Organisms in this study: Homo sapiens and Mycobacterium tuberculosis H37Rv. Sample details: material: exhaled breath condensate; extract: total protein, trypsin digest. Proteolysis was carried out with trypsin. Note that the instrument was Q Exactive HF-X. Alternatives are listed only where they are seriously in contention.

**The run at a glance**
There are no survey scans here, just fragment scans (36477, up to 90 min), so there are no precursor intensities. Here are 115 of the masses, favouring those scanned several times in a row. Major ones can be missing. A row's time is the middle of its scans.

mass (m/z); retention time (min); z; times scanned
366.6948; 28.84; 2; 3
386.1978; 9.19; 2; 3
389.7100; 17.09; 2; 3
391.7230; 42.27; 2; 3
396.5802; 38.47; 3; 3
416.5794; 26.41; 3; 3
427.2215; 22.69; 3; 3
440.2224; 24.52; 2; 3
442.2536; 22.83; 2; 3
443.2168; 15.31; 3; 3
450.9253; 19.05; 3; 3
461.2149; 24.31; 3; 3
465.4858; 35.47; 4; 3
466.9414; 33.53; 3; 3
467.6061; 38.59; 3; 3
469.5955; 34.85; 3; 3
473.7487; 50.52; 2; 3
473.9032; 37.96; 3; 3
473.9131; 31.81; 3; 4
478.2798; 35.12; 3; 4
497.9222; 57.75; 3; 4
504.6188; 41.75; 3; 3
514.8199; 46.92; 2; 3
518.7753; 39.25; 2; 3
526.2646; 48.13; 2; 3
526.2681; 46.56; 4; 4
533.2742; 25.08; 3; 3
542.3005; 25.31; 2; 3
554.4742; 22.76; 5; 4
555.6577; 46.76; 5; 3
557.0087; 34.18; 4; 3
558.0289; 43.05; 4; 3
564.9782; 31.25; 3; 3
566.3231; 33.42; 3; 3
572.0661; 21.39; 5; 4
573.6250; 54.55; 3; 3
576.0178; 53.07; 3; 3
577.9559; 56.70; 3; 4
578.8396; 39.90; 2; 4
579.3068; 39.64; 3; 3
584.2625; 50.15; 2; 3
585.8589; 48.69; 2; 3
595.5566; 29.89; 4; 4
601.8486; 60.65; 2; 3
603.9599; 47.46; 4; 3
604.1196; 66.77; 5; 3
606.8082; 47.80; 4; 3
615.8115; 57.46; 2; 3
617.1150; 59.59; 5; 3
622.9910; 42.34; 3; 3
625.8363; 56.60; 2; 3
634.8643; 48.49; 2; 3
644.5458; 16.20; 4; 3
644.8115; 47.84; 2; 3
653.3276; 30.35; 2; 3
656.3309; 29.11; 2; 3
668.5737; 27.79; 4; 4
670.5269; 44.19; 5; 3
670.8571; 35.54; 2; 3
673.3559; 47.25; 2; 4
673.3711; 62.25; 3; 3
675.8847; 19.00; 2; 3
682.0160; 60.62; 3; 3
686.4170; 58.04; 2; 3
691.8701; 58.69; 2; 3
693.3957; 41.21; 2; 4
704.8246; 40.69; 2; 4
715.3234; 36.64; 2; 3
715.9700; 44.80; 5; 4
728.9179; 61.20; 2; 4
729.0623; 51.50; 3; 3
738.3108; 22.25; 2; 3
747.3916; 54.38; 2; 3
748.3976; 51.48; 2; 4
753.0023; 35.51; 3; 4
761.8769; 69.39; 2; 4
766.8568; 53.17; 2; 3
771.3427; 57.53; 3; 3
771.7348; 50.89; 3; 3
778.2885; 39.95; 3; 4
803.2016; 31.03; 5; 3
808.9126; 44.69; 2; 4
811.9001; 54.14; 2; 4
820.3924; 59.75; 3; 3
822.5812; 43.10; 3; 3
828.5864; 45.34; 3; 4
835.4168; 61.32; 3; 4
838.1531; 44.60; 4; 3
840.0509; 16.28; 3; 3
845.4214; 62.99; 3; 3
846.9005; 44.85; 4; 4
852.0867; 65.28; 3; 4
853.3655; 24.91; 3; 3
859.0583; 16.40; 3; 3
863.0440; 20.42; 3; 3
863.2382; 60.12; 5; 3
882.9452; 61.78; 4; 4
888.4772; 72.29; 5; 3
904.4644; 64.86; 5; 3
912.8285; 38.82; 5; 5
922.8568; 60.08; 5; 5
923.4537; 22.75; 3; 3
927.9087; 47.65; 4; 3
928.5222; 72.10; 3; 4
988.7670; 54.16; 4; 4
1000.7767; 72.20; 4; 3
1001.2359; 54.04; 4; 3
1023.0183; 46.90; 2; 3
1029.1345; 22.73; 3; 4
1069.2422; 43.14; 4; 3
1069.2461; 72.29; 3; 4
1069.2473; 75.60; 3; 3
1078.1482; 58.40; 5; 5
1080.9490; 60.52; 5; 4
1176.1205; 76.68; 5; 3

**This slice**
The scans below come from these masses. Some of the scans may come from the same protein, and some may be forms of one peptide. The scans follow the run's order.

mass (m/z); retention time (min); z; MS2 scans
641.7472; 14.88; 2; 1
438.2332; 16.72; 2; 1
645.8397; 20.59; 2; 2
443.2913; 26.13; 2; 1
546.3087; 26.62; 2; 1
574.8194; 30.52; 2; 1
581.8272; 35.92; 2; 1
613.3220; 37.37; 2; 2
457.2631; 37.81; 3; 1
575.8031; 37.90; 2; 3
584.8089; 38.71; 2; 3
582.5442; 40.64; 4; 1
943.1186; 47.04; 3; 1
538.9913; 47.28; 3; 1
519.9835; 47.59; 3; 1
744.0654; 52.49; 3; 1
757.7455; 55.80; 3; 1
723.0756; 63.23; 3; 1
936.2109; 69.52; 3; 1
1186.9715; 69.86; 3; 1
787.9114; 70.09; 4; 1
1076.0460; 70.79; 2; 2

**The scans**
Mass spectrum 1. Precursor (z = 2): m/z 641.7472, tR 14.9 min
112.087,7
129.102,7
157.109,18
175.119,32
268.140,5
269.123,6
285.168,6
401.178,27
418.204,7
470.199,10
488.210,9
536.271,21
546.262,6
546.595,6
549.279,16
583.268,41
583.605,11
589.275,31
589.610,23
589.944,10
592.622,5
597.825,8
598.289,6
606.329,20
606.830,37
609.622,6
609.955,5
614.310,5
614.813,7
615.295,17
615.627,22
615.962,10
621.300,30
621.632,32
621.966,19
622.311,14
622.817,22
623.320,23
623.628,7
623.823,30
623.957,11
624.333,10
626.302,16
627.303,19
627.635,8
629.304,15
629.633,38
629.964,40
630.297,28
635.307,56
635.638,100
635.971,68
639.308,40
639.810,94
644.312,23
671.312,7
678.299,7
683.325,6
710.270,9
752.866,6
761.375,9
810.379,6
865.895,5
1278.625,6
Marked peaks: -
Rank 1: unknown

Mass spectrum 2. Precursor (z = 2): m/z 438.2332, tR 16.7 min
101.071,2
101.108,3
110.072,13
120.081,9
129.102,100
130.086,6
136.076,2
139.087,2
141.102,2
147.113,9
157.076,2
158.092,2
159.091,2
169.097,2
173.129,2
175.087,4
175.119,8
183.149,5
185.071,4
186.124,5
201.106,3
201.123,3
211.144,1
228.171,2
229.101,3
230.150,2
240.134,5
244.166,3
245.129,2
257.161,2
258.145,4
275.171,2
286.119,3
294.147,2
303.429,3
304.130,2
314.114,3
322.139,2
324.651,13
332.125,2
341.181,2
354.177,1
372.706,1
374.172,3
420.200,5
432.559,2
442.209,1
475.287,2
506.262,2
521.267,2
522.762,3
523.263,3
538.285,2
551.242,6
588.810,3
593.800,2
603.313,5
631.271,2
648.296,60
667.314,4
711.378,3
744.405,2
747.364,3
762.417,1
Marked peaks:
648.30 y5
324.65 y5(2+)
175.12 y1
551.24 y4
420.20 y3
747.36 y6
101.11 a1
228.17 b2
631.27 y5-NH3
158.09 y1-NH3
211.14 b2-NH3
Rank 1: KVPMMNR (0.99)

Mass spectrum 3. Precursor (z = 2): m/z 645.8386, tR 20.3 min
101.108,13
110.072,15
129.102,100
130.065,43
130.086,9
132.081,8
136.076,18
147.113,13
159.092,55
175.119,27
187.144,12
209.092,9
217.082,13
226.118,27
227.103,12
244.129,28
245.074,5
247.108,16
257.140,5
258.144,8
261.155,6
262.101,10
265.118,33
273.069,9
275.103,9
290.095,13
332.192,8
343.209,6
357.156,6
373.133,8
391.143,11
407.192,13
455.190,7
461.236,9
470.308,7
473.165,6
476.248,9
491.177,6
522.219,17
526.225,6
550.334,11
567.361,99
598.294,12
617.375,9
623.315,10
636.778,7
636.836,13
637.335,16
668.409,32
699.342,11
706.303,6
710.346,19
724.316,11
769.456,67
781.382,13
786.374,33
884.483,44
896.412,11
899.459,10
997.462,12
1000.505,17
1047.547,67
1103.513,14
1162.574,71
Marked peaks:
567.36 y5
1162.57 y10
769.46 y7
1047.55 y9
884.48 y8
668.41 y6
244.13 b2
226.12 b2-H2O
175.12 y1
136.08 immonium Y
522.22 b4
637.34 parent-H2O(2+) 13C
636.84 parent-H2O(2+)
217.08 int DT
407.19 b3
101.11 a1
227.10 b2-NH3
724.32 b6
550.33 y5-NH3
470.31 y4
706.30 b6-H2O
Rank 1: KDYDTTPPVVR (0.99)
Likely also present: EYTDASFSNQK, charge 2, m/z 645.29; its peaks: y1 147.11, y4 476.25, y5 623.32, y6 710.35, y7 781.38, y8 896.41, y9 997.46

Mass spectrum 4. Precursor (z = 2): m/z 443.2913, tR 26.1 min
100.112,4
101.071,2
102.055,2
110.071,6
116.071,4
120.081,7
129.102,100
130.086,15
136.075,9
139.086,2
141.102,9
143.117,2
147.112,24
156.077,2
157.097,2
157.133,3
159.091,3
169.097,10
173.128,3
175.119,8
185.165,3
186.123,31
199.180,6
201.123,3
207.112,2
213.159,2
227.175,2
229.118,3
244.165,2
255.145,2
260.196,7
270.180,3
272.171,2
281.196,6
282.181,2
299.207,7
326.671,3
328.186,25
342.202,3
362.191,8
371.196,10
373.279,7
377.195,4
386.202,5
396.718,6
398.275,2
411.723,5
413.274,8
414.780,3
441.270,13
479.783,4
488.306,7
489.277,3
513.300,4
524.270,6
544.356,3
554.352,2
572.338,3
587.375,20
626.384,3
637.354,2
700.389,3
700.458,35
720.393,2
Marked peaks:
129.10 y1-H2O
700.46 y6
186.12 b2
328.19 int IVD
147.11 y1
587.38 y5
130.09 y1-NH3
441.27 int IVDL
169.10 b2-NH3
488.31 y4
260.20 y2
373.28 y3
299.21 b3
281.20 b3-H2O
513.30 b5
626.38 b6
342.20 int DLI
414.78 y7(2+)
398.28 b4
282.18 b3-NH3
Rank 1: GKIVDLIK (0.90); GKIVDLLK (0.10)

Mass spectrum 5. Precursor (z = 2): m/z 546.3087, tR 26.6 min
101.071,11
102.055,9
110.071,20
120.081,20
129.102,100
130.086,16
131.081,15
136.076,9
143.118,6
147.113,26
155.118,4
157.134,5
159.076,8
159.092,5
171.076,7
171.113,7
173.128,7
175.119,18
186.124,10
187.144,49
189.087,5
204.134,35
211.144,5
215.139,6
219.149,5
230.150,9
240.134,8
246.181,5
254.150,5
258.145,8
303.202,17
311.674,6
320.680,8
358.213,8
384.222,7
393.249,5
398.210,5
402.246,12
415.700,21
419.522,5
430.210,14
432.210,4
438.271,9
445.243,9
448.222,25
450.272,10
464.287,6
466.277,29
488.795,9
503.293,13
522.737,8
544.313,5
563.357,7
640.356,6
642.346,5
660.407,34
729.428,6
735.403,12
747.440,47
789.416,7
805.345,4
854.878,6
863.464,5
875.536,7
Marked peaks:
129.10 y1-H2O
747.44 y7
204.13 y2
660.41 y6
147.11 y1
120.08 immonium F
303.20 y3
130.09 y1-NH3
186.12 y2-H2O
450.27 y4
438.27 y8(2+)
445.24 int SPLF
488.80 y9(2+)
358.21 int PLF
789.42 b7
563.36 y5
875.54 y8
729.43 y7-H2O
642.35 b6
189.09 a2
432.21 b4
Rank 1: N[Deamidated]TKSPLFVGK (0.99)

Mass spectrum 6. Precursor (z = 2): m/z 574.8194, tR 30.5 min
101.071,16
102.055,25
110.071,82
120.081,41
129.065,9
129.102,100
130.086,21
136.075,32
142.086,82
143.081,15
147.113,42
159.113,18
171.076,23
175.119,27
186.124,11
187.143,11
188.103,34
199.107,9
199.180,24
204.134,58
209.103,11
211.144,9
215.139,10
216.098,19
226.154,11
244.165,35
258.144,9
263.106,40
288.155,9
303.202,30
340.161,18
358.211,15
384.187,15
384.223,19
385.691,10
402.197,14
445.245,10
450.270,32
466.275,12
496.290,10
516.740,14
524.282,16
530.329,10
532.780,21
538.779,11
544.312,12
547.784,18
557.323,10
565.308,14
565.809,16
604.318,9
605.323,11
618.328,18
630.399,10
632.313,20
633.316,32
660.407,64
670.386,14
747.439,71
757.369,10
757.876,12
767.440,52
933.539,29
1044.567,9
Against scan 5, this peptide measures about 57.02 Da heavier. Recurring here: that scan's y1, y2, y3, y4, y6 and y7.
Marked peaks:
129.10 y1-H2O
747.44 y7
660.41 y6
204.13 y2
147.11 y1
120.08 immonium F
188.10 a2
450.27 y4
303.20 y3
933.54 y8
130.09 y1-NH3
216.10 b2
565.81 parent-H2O(2+)
358.21 int PLF
384.19 b3-H2O
402.20 b3
186.12 y2-H2O
445.25 int SPLF
Rank 1: NTK[Carboxymethyl]SPLFVGK (0.75)

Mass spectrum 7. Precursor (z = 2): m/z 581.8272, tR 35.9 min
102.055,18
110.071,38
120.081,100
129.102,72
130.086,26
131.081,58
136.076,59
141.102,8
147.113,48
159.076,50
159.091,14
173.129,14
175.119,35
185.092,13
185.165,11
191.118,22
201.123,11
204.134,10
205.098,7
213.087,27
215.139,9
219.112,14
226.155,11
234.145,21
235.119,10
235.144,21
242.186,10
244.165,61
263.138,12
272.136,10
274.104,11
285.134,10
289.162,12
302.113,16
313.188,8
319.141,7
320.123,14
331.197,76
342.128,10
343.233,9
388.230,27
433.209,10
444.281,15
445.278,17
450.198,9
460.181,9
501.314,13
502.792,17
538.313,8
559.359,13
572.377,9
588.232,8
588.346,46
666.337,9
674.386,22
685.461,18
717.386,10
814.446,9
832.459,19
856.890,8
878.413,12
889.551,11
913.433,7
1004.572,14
Marked peaks:
120.08 immonium F
331.20 y3
129.10 y1-H2O
131.08 a2
159.08 b2
147.11 y1
130.09 y1-NH3
234.15 y2
832.46 b8
685.46 y6
445.28 y8(2+)
502.79 y9(2+)
444.28 y4
1004.57 y9
320.12 int DGF
185.09 int PS
889.55 y8
274.10 b3
433.21 int DGFL
242.19 int LK
572.38 y5
814.45 b8-H2O
460.18 b5-H2O
343.23 y6(2+)
538.31 y10(2+)
313.19 y3-H2O
205.10 int GF
Rank 1: SADGFLKIPSK (0.99)

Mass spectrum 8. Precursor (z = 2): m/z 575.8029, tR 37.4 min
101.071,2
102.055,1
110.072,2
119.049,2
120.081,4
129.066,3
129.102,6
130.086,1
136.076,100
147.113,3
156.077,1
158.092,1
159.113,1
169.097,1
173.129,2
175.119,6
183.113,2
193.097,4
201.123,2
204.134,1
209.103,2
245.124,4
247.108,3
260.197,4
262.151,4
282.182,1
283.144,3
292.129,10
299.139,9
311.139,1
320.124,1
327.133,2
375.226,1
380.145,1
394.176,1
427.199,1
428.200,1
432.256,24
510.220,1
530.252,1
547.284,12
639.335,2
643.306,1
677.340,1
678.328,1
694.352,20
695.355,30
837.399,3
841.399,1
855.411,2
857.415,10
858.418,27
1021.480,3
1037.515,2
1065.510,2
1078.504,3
Marked peaks: -
Rank 1: no peptide assigned

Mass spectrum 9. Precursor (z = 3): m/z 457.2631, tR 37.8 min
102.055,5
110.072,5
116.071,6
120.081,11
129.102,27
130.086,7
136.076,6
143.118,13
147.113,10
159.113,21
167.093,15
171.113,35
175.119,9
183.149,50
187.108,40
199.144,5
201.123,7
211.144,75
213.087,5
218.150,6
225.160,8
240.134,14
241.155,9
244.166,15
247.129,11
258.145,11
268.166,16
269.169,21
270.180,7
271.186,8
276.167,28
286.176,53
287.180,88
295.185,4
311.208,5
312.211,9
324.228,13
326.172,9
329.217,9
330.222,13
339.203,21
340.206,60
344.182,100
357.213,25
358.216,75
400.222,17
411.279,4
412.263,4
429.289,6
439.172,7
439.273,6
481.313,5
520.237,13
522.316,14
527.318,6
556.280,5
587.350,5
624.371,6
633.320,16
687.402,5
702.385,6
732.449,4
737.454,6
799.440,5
Marked peaks:
276.17 y2
633.32 y5
520.24 y4
175.12 y1
225.16 b2-NH3
624.37 b6
737.45 b7
527.32 b5
102.06 immonium E
556.28 y10-NH3(2+)
Rank 1: IKIGDPLLEDTR (0.80)

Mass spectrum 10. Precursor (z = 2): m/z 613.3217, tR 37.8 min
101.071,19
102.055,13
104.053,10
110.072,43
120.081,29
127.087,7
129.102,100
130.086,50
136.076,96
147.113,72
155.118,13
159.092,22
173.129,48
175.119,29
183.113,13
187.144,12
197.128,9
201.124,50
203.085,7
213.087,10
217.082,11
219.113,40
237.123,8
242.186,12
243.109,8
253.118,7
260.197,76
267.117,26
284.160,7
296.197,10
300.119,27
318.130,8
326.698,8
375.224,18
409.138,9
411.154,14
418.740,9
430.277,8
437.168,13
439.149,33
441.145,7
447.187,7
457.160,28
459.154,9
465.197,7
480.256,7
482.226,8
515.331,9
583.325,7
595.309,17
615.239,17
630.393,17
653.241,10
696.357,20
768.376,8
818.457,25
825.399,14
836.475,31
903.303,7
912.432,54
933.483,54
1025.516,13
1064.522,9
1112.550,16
Marked peaks:
129.10 y1-H2O
136.08 immonium Y
260.20 y2
147.11 y1
912.43 y7
201.12 b2
130.09 y1-NH3
173.13 a2
300.12 int SET-H2O
696.36 y5
595.31 y4
1112.55 y9
825.40 y6
437.17 int TYD[Carbamidomethyl]
183.11 b2-H2O
102.06 immonium E
1025.52 y8
242.19 y2-H2O
296.20 b3-H2O
318.13 int SET
Rank 1: LSISETYD[Carbamidomethyl]LK (0.50)

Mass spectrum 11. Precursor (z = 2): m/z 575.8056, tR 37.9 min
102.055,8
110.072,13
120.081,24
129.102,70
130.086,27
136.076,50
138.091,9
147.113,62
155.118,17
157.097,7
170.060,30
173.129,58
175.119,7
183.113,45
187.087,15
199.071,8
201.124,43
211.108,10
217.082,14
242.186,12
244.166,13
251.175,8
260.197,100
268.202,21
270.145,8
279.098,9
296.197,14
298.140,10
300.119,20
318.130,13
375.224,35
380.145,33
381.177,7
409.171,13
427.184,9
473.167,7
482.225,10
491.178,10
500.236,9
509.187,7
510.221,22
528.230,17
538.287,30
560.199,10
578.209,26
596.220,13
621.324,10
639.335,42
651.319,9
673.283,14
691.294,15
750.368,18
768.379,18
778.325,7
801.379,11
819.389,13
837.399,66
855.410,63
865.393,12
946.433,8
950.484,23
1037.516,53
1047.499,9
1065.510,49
Marked peaks:
260.20 y2
129.10 y1-H2O
837.40 y7
147.11 y1
173.13 a2
1037.52 y9
136.08 immonium Y
183.11 b2-H2O
201.12 b2
639.34 y5
375.22 y3
380.15 int TYD
538.29 y4
130.09 y1-NH3
950.48 y8
300.12 int S[Dehydrated]ET
750.37 y6-H2O
768.38 y6
296.20 b3-H2O
819.39 y7-H2O
242.19 y2-H2O
621.32 y5-H2O
279.10 int YD
199.07 int S[Dehydrated]E
102.06 immonium E
270.15 int SIS[Dehydrated]
509.19 int ETYD
Rank 1: LSIS[Dehydrated]ETYDLK (0.75); LSISE[Dehydrated]TYDLK (0.15)

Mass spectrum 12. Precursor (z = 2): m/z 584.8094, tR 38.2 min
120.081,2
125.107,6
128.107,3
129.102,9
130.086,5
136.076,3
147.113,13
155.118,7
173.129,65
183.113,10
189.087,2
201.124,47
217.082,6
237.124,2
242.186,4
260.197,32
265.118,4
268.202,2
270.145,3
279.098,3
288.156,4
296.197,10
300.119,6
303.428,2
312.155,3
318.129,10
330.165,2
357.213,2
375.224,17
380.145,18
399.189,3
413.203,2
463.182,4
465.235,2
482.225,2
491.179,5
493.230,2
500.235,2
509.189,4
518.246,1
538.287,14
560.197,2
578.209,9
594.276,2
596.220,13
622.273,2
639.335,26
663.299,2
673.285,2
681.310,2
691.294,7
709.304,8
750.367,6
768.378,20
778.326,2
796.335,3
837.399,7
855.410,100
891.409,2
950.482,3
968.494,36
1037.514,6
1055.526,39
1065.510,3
Marked peaks:
855.41 y7
173.13 a2
201.12 b2
1055.53 y9
968.49 y8
260.20 y2
639.34 y5
768.38 y6
380.15 int TYD
375.22 y3
538.29 y4
147.11 y1
183.11 b2-H2O
296.20 b3-H2O
318.13 int SET
129.10 y1-H2O
837.40 y7-H2O
750.37 y6-H2O
217.08 int SE
1037.51 y9-H2O
300.12 int SET-H2O
130.09 y1-NH3
509.19 int ETYD
265.12 int TY
288.16 int SIS
242.19 y2-H2O
270.15 int SIS-H2O
136.08 immonium Y
279.10 int YD
312.16 int ISE-H2O
950.48 y8-H2O
237.12 int TY-CO
357.21 y3-H2O
493.23 int TYDL
189.09 int SE-CO
891.41 b8-H2O
330.17 int ISE
Rank 1: LSISETYDLK (0.99)

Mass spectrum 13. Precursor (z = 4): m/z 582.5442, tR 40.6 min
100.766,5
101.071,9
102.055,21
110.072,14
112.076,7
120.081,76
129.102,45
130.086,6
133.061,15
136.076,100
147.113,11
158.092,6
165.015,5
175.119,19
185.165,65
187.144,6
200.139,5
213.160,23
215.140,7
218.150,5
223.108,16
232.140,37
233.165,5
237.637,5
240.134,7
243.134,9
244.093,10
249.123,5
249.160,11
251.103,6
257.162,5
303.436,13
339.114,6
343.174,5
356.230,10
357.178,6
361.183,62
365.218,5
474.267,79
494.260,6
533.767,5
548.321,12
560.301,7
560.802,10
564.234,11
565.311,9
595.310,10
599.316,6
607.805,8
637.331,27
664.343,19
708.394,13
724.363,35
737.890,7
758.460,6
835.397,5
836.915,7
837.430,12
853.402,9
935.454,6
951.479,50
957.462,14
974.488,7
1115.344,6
Marked peaks:
136.08 immonium Y
474.27 y4
120.08 b2-H2O(2+)
361.18 y3
232.14 y2
724.36 y6
637.33 y5
102.06 immonium E
175.12 y1
664.34 b11(2+)
223.11 int SY-CO
957.46 b8
356.23 b3
244.09 int QD
101.07 immonium Q
853.40 y7
243.13 int EL
607.81 b10(2+)
215.14 int EL-CO
836.92 b14-H2O(2+)
240.13 b2-NH3
599.32 b5
251.10 int SY
158.09 y1-NH3
237.64 y4(2+)
343.17 y3-H2O
257.16 b2
835.40 y7-H2O
Rank 1: KQVQDQTEKELFESYIEGR (0.99)

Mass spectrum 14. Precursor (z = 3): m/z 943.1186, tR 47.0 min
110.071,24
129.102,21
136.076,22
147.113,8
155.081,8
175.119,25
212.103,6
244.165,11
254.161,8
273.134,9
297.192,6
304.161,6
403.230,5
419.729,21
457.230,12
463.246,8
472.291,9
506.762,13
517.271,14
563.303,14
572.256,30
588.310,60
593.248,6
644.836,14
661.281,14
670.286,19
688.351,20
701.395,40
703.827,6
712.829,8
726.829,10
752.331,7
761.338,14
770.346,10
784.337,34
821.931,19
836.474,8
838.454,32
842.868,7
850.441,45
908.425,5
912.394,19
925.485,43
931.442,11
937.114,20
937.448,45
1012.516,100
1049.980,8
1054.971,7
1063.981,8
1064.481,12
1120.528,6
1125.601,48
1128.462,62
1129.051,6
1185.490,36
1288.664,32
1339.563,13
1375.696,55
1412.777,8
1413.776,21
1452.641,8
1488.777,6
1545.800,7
Marked peaks:
1012.52 y9
1128.46 b9
588.31 y5
1375.70 y12
1125.60 y10
937.45 parent-NH3(3+)
850.44 y16(2+)
925.49 y8
701.40 y6
1185.49 b10
784.34 b6
838.45 y7
1288.66 y11
572.26 b4
175.12 y1
110.07 immonium H
136.08 immonium Y
419.73 y7(2+)
937.11 parent-H2O(3+)
688.35 y12(2+)
821.93 y15(2+)
670.29 b12(2+)
912.39 b7
563.30 y10(2+)
761.34 b14-H2O(2+)
644.84 y11(2+)
517.27 y4
661.28 b12-H2O(2+)
506.76 y9(2+)
1339.56 b12
457.23 b3
1064.48 b19(2+) 13C
726.83 b13(2+)
770.35 b14(2+)
273.13 a2
155.08 int GP
1452.64 b13
463.25 y8(2+)
1063.98 b19(2+)
1545.80 y14
1054.97 b19-H2O(2+)
842.87 b15-H2O(2+)
1120.53 b20(2+)
593.25 b10(2+)
212.10 int GPG
304.16 y2
1488.78 y13
908.43 b16(2+)
403.23 y3
Rank 1: NWRDPDQTDGPGLSYLSSHIANVER (0.99)

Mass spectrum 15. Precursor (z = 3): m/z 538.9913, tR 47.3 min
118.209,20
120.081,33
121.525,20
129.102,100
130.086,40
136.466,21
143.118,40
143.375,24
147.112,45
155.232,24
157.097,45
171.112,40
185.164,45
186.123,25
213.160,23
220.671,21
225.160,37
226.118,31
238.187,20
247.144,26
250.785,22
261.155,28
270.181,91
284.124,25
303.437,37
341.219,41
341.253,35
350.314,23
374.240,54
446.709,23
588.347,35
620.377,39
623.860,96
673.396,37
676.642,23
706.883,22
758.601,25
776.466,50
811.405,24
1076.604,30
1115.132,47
Marked peaks:
129.10 a2
623.86 y11(2+)
270.18 b3
374.24 y3
776.47 y7
157.10 b2
147.11 y1
185.16 int LV-CO
341.22 int GLVA
171.11 int GL
130.09 y1-NH3
143.12 int GL-CO
620.38 y5
673.40 y12(2+)
588.35 y10(2+)
120.08 immonium F
1076.60 y9
261.16 y2
247.14 int VF
213.16 int LV
Rank 1: VGLVAVDK[Carbamidomethyl]GVFVLNK (0.65); VGLVAVD[Carbamidomethyl]KGVFVLNK (0.05)

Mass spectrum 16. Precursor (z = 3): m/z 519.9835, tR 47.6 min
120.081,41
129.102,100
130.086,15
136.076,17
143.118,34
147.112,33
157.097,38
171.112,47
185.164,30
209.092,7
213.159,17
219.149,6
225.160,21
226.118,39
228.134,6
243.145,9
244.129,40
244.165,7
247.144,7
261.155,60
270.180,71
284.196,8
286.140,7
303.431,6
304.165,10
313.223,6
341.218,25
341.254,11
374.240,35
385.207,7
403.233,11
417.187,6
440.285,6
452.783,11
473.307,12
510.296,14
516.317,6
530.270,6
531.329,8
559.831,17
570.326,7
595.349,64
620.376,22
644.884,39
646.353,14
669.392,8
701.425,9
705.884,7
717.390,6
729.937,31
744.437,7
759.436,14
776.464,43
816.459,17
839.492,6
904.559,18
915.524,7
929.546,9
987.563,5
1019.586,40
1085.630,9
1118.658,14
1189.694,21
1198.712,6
Marked peaks:
129.10 a2
270.18 b3
595.35 y11(2+)
261.16 y2
171.11 int GL
776.46 y7
120.08 immonium F
244.13 y2-NH3
1019.59 y9
644.88 y12(2+)
157.10 b2
374.24 y3
143.12 int GL-CO
147.11 y1
729.94 y14(2+)
185.16 int LV-CO
341.22 int GLVA
620.38 y5
1189.69 y11
904.56 y8
559.83 y10(2+)
213.16 int LV
130.09 y1-NH3
759.44 y7-NH3
510.30 y9(2+)
1118.66 y10
473.31 y4
452.78 y8(2+)
403.23 int GVFV
304.17 int GVF
1085.63 b11
701.43 y13(2+)
243.15 y2-H2O
284.20 int LVA
286.14 int AVD
247.14 int VF
385.21 int VAVD
219.15 int VF-CO
228.13 int LN
839.49 b9
440.29 b5
Rank 1: VGLVAVDKGVFVLNK (0.99)

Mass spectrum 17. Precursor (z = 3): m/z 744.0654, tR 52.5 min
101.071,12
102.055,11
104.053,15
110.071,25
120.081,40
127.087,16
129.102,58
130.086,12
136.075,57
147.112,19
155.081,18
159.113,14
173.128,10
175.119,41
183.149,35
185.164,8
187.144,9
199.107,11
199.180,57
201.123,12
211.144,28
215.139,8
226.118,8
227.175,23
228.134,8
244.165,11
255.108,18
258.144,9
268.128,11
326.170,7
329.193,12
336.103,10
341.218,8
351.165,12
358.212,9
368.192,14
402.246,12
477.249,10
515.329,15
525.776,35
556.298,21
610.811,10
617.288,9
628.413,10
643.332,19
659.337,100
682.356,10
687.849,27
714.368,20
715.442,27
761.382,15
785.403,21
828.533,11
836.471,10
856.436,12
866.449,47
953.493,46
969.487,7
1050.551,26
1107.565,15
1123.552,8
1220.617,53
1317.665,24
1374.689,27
Marked peaks:
659.34 y13(2+)
199.18 a2
1220.62 y12
866.45 y17(2+)
953.49 y9
175.12 y1
120.08 immonium F
525.78 y10(2+)
183.15 int PL-CO
211.14 int PL
1374.69 y14
687.85 y14(2+)
1050.55 y10
110.07 immonium H
1317.67 y13
227.18 b2
785.40 y7
556.30 y4
714.37 y6
643.33 y5
155.08 int GP
127.09 int GP-CO
761.38 y15(2+)
1107.57 y11
856.44 y8
268.13 int GPP[Oxidation]
199.11 int TP
610.81 y12(2+)
477.25 y9(2+)
358.21 int PLF
228.13 int LN
341.22 b3
Rank 1: LLNGTPLFGPP[Oxidation]GPPAAASPFHR (0.75)

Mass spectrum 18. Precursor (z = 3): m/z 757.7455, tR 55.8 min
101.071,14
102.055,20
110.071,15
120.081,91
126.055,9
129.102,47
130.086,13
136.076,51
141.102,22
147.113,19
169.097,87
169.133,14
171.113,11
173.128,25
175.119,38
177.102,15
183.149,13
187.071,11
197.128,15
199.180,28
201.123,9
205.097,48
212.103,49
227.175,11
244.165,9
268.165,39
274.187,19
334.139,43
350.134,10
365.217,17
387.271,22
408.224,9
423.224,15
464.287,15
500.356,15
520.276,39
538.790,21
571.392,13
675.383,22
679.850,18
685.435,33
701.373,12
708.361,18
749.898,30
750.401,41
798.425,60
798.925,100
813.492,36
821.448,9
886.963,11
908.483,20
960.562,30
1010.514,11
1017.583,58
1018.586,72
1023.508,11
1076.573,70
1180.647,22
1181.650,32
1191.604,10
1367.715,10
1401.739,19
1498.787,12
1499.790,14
Marked peaks:
798.93 y14(2+) 13C
120.08 immonium F
169.10 b2
1076.57 y9
798.43 y14(2+)
750.40 y13(2+) 13C
520.28 int PPPID
268.17 b3
175.12 y1
749.90 y13(2+)
675.38 b7
141.10 a2
538.79 y9(2+)
102.06 immonium E
908.48 y7
1401.74 y12
708.36 y5
365.22 b4
423.22 int PPID
464.29 b5
1499.79 y13 13C
701.37 y12(2+)
1498.79 y13
1191.60 y10
408.22 int PVPN
821.45 y6
Rank 1: PAVPVPNPPPIDPASLEEFKR with an M+1 precursor (0.90)

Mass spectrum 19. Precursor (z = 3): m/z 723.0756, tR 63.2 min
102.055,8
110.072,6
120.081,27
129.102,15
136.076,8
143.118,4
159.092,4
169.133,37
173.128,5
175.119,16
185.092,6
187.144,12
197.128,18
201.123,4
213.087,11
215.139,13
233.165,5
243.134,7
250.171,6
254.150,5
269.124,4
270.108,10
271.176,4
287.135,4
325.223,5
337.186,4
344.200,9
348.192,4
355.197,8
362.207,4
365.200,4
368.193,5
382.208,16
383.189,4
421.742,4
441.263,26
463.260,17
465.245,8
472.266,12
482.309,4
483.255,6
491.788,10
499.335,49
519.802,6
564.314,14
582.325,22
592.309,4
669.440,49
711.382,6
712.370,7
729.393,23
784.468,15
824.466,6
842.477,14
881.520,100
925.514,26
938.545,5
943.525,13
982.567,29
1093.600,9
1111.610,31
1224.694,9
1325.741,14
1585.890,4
Marked peaks:
881.52 y8
499.34 y4
669.44 y6
169.13 a2
1111.61 y10
982.57 y9
120.08 immonium F
441.26 y8(2+)
925.51 b9-H2O
729.39 b7
582.33 b6
197.13 b2
175.12 y1
382.21 b4
784.47 y7
1325.74 y12
842.48 b8
564.31 b6-H2O
943.53 b9
215.14 int IT
187.14 int IT-CO
213.09 int PD
491.79 y9(2+)
270.11 int PDG
1224.69 y11
1093.60 y10-H2O
465.25 b5-H2O
102.06 immonium E
243.13 int IE
712.37 b7-NH3
711.38 b7-H2O
250.17 y4(2+)
824.47 b8-H2O
483.26 b5
185.09 int PD-CO
254.15 b3
325.22 int PVK
173.13 int TV-CO
269.12 int GQT-H2O
201.12 int TV
482.31 y4-NH3
1585.89 y14
287.14 int GQT
362.21 int FIT
348.19 int TVF
Rank 1: PVGQTVFITIETPDGIPVKR (0.99)

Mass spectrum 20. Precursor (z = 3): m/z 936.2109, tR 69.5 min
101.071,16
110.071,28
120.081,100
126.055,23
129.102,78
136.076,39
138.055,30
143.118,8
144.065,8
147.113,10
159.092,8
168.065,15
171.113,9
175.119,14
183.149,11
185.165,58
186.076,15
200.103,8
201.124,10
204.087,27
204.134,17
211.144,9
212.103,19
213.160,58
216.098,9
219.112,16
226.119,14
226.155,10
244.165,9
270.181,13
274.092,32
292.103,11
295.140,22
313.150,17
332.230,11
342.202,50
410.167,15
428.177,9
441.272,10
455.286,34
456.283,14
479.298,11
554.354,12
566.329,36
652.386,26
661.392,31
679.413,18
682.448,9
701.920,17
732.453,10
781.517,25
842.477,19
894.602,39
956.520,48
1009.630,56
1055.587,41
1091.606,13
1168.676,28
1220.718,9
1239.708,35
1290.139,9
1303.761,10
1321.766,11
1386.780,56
Marked peaks:
120.08 immonium F
129.10 y1-H2O
185.17 a2
213.16 b2
1386.78 y12
1009.63 b9
342.20 b3
956.52 y8
1055.59 y9
894.60 b8
136.08 immonium Y
566.33 y5
1239.71 y11
455.29 b4
661.39 b12(2+)
1168.68 y10
652.39 b12-H2O(2+)
781.52 b7
295.14 int PNT-H2O
842.48 y7
212.10 int PN
679.41 y6
204.13 y2
701.92 b13-H2O(2+)
313.15 int PNT
219.11 int FA
456.28 int KVLD
554.35 b5
332.23 y3
479.30 y4
1321.77 b12
1303.76 b12-H2O
147.11 y1
201.12 int TV
441.27 int VELV
1220.72 b11
216.10 int NT
428.18 int DPNT
682.45 b6
Rank 1: IVELVKVLDPNTVFALVNYISFKGK (0.99)

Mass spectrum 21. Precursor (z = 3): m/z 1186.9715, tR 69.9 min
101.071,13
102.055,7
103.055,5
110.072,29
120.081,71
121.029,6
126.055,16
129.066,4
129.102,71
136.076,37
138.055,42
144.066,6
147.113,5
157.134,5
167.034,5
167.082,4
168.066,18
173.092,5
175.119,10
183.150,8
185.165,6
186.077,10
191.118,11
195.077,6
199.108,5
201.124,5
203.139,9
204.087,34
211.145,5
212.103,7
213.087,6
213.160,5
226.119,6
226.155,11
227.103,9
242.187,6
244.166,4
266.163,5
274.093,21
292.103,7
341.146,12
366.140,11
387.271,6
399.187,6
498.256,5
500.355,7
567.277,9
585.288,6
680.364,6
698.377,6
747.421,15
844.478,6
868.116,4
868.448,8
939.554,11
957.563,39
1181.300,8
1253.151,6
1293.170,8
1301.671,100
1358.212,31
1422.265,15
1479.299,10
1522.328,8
Marked peaks:
1301.67 y25(2+)
120.08 immonium F
957.56 b9
1358.21 y26(2+)
1422.27 y27(2+)
747.42 y7
939.55 b9-H2O
175.12 y1
1181.30 parent-NH3(3+)
1293.17 y25-NH3(2+)
1522.33 y29(2+)
102.06 immonium E
844.48 b8
1253.15 y24(2+)
698.38 b7-H2O
585.29 b6-H2O
498.26 b5-H2O
Rank 1: VSESLSLKLPPNVVEESARASFSVLGDILGSAMR (0.60)

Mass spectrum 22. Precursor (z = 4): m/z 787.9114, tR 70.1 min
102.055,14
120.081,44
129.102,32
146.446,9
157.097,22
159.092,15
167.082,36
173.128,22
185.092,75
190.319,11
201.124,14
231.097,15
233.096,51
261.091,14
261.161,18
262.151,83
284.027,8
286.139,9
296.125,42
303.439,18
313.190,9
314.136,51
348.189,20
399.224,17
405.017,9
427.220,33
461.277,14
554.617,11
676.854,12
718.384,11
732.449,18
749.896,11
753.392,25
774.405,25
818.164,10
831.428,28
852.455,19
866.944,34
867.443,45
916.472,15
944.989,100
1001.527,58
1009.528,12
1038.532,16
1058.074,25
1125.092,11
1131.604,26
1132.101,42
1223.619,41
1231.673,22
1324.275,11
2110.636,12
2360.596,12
Marked peaks:
944.99 y16(2+)
262.15 y2
185.09 int PS
1001.53 y17(2+)
233.10 a2
314.14 int PSE
867.44 y14(2+) 13C
120.08 immonium F
1132.10 y19(2+) 13C
296.13 int PSE-H2O
1223.62 y10
167.08 int PS-H2O
866.94 y14(2+)
427.22 int PSEI
129.10 int GV-CO
831.43 y13(2+)
1131.60 y19(2+)
753.39 y6
1058.07 y18(2+)
157.10 int GV
173.13 int IS-CO
1231.67 y21(2+)
348.19 int SIF
852.46 y7
261.16 int IF
1038.53 y8
916.47 y15(2+)
159.09 immonium W
461.28 int ISIF
261.09 b2
201.12 int IS
102.06 a1
749.90 y12(2+)
554.62 y13(3+)
Rank 1: EMPSEISIFLLGVAYFKGQWVTKFDSR (0.99)

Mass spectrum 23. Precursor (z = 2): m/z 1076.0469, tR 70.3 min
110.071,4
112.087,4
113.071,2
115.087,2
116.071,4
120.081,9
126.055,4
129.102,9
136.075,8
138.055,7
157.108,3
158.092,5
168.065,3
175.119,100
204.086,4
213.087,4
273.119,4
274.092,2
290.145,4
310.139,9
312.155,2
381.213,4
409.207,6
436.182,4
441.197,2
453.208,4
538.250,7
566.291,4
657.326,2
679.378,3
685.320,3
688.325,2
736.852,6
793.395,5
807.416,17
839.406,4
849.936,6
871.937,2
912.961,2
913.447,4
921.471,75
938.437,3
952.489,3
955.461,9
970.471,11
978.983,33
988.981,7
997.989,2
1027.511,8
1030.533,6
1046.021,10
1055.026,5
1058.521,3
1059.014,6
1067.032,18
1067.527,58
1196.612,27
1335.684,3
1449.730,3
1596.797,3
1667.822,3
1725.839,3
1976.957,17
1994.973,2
Marked peaks:
175.12 y1
921.47 y14(2+)
1067.53 parent-NH3(2+)
978.98 y15(2+)
1196.61 y9
1067.03 parent-H2O(2+)
1976.96 b16
807.42 y12(2+)
970.47 y15-NH3(2+)
120.08 immonium F
955.46 b8
310.14 b3
136.08 immonium Y
1027.51 y16(2+)
538.25 b5
988.98 b16(2+)
409.21 b4
736.85 b12(2+)
849.94 b14(2+)
793.40 b13(2+)
158.09 y1-NH3
213.09 int PD
290.15 y2
381.21 a4
112.09 immonium R-NH3
436.18 y3-NH3
453.21 y3
273.12 y2-NH3
566.29 y4
839.41 y6
1449.73 y11-NH3
938.44 b8-NH3
1596.80 y12-NH3
679.38 y5
685.32 b6
1335.68 y10-NH3
952.49 y7
1725.84 y13-NH3
157.11 y1-H2O
871.94 y13(2+)
312.16 int PDV
912.96 y14-NH3(2+)
657.33 a6
441.20 int PDVE
Rank 1: PPDVEFNRPFLC[Carbamidomethyl]ILYDR (0.90)

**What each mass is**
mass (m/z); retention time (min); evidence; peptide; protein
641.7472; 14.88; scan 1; unknown; -
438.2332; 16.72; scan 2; KVPMMNR; -
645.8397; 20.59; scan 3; KDYDTTPPVVR; -
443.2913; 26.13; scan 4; GKIVDLIK; -
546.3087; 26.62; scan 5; N[Deamidated]TKSPLFVGK; -
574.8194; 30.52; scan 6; NTK[Carboxymethyl]SPLFVGK (uncertain); -
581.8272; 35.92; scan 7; SADGFLKIPSK; -
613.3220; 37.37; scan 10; LSISETYD[Carbamidomethyl]LK (only a guess); -
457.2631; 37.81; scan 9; IKIGDPLLEDTR (uncertain); ALDH9A1, if the peptide is right
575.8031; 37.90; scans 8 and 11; LSIS[Dehydrated]ETYDLK (site uncertain); -
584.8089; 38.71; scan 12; LSISETYDLK; -
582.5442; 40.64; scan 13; KQVQDQTEKELFESYIEGR; -
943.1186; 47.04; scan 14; NWRDPDQTDGPGLSYLSSHIANVER; -
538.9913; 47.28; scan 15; VGLVAVDK[Carbamidomethyl]GVFVLNK (uncertain); -
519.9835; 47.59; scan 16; VGLVAVDKGVFVLNK; -
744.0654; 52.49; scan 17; LLNGTPLFGPP[Oxidation]GPPAAASPFHR (uncertain); -
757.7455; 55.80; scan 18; PAVPVPNPPPIDPASLEEFKR with an M+1 precursor; -
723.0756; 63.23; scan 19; PVGQTVFITIETPDGIPVKR; -
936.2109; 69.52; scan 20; IVELVKVLDPNTVFALVNYISFKGK; -
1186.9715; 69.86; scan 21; VSESLSLKLPPNVVEESARASFSVLGDILGSAMR (uncertain); -
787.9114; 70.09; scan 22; EMPSEISIFLLGVAYFKGQWVTKFDSR; -
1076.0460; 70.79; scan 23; PPDVEFNRPFLC[Carbamidomethyl]ILYDR; -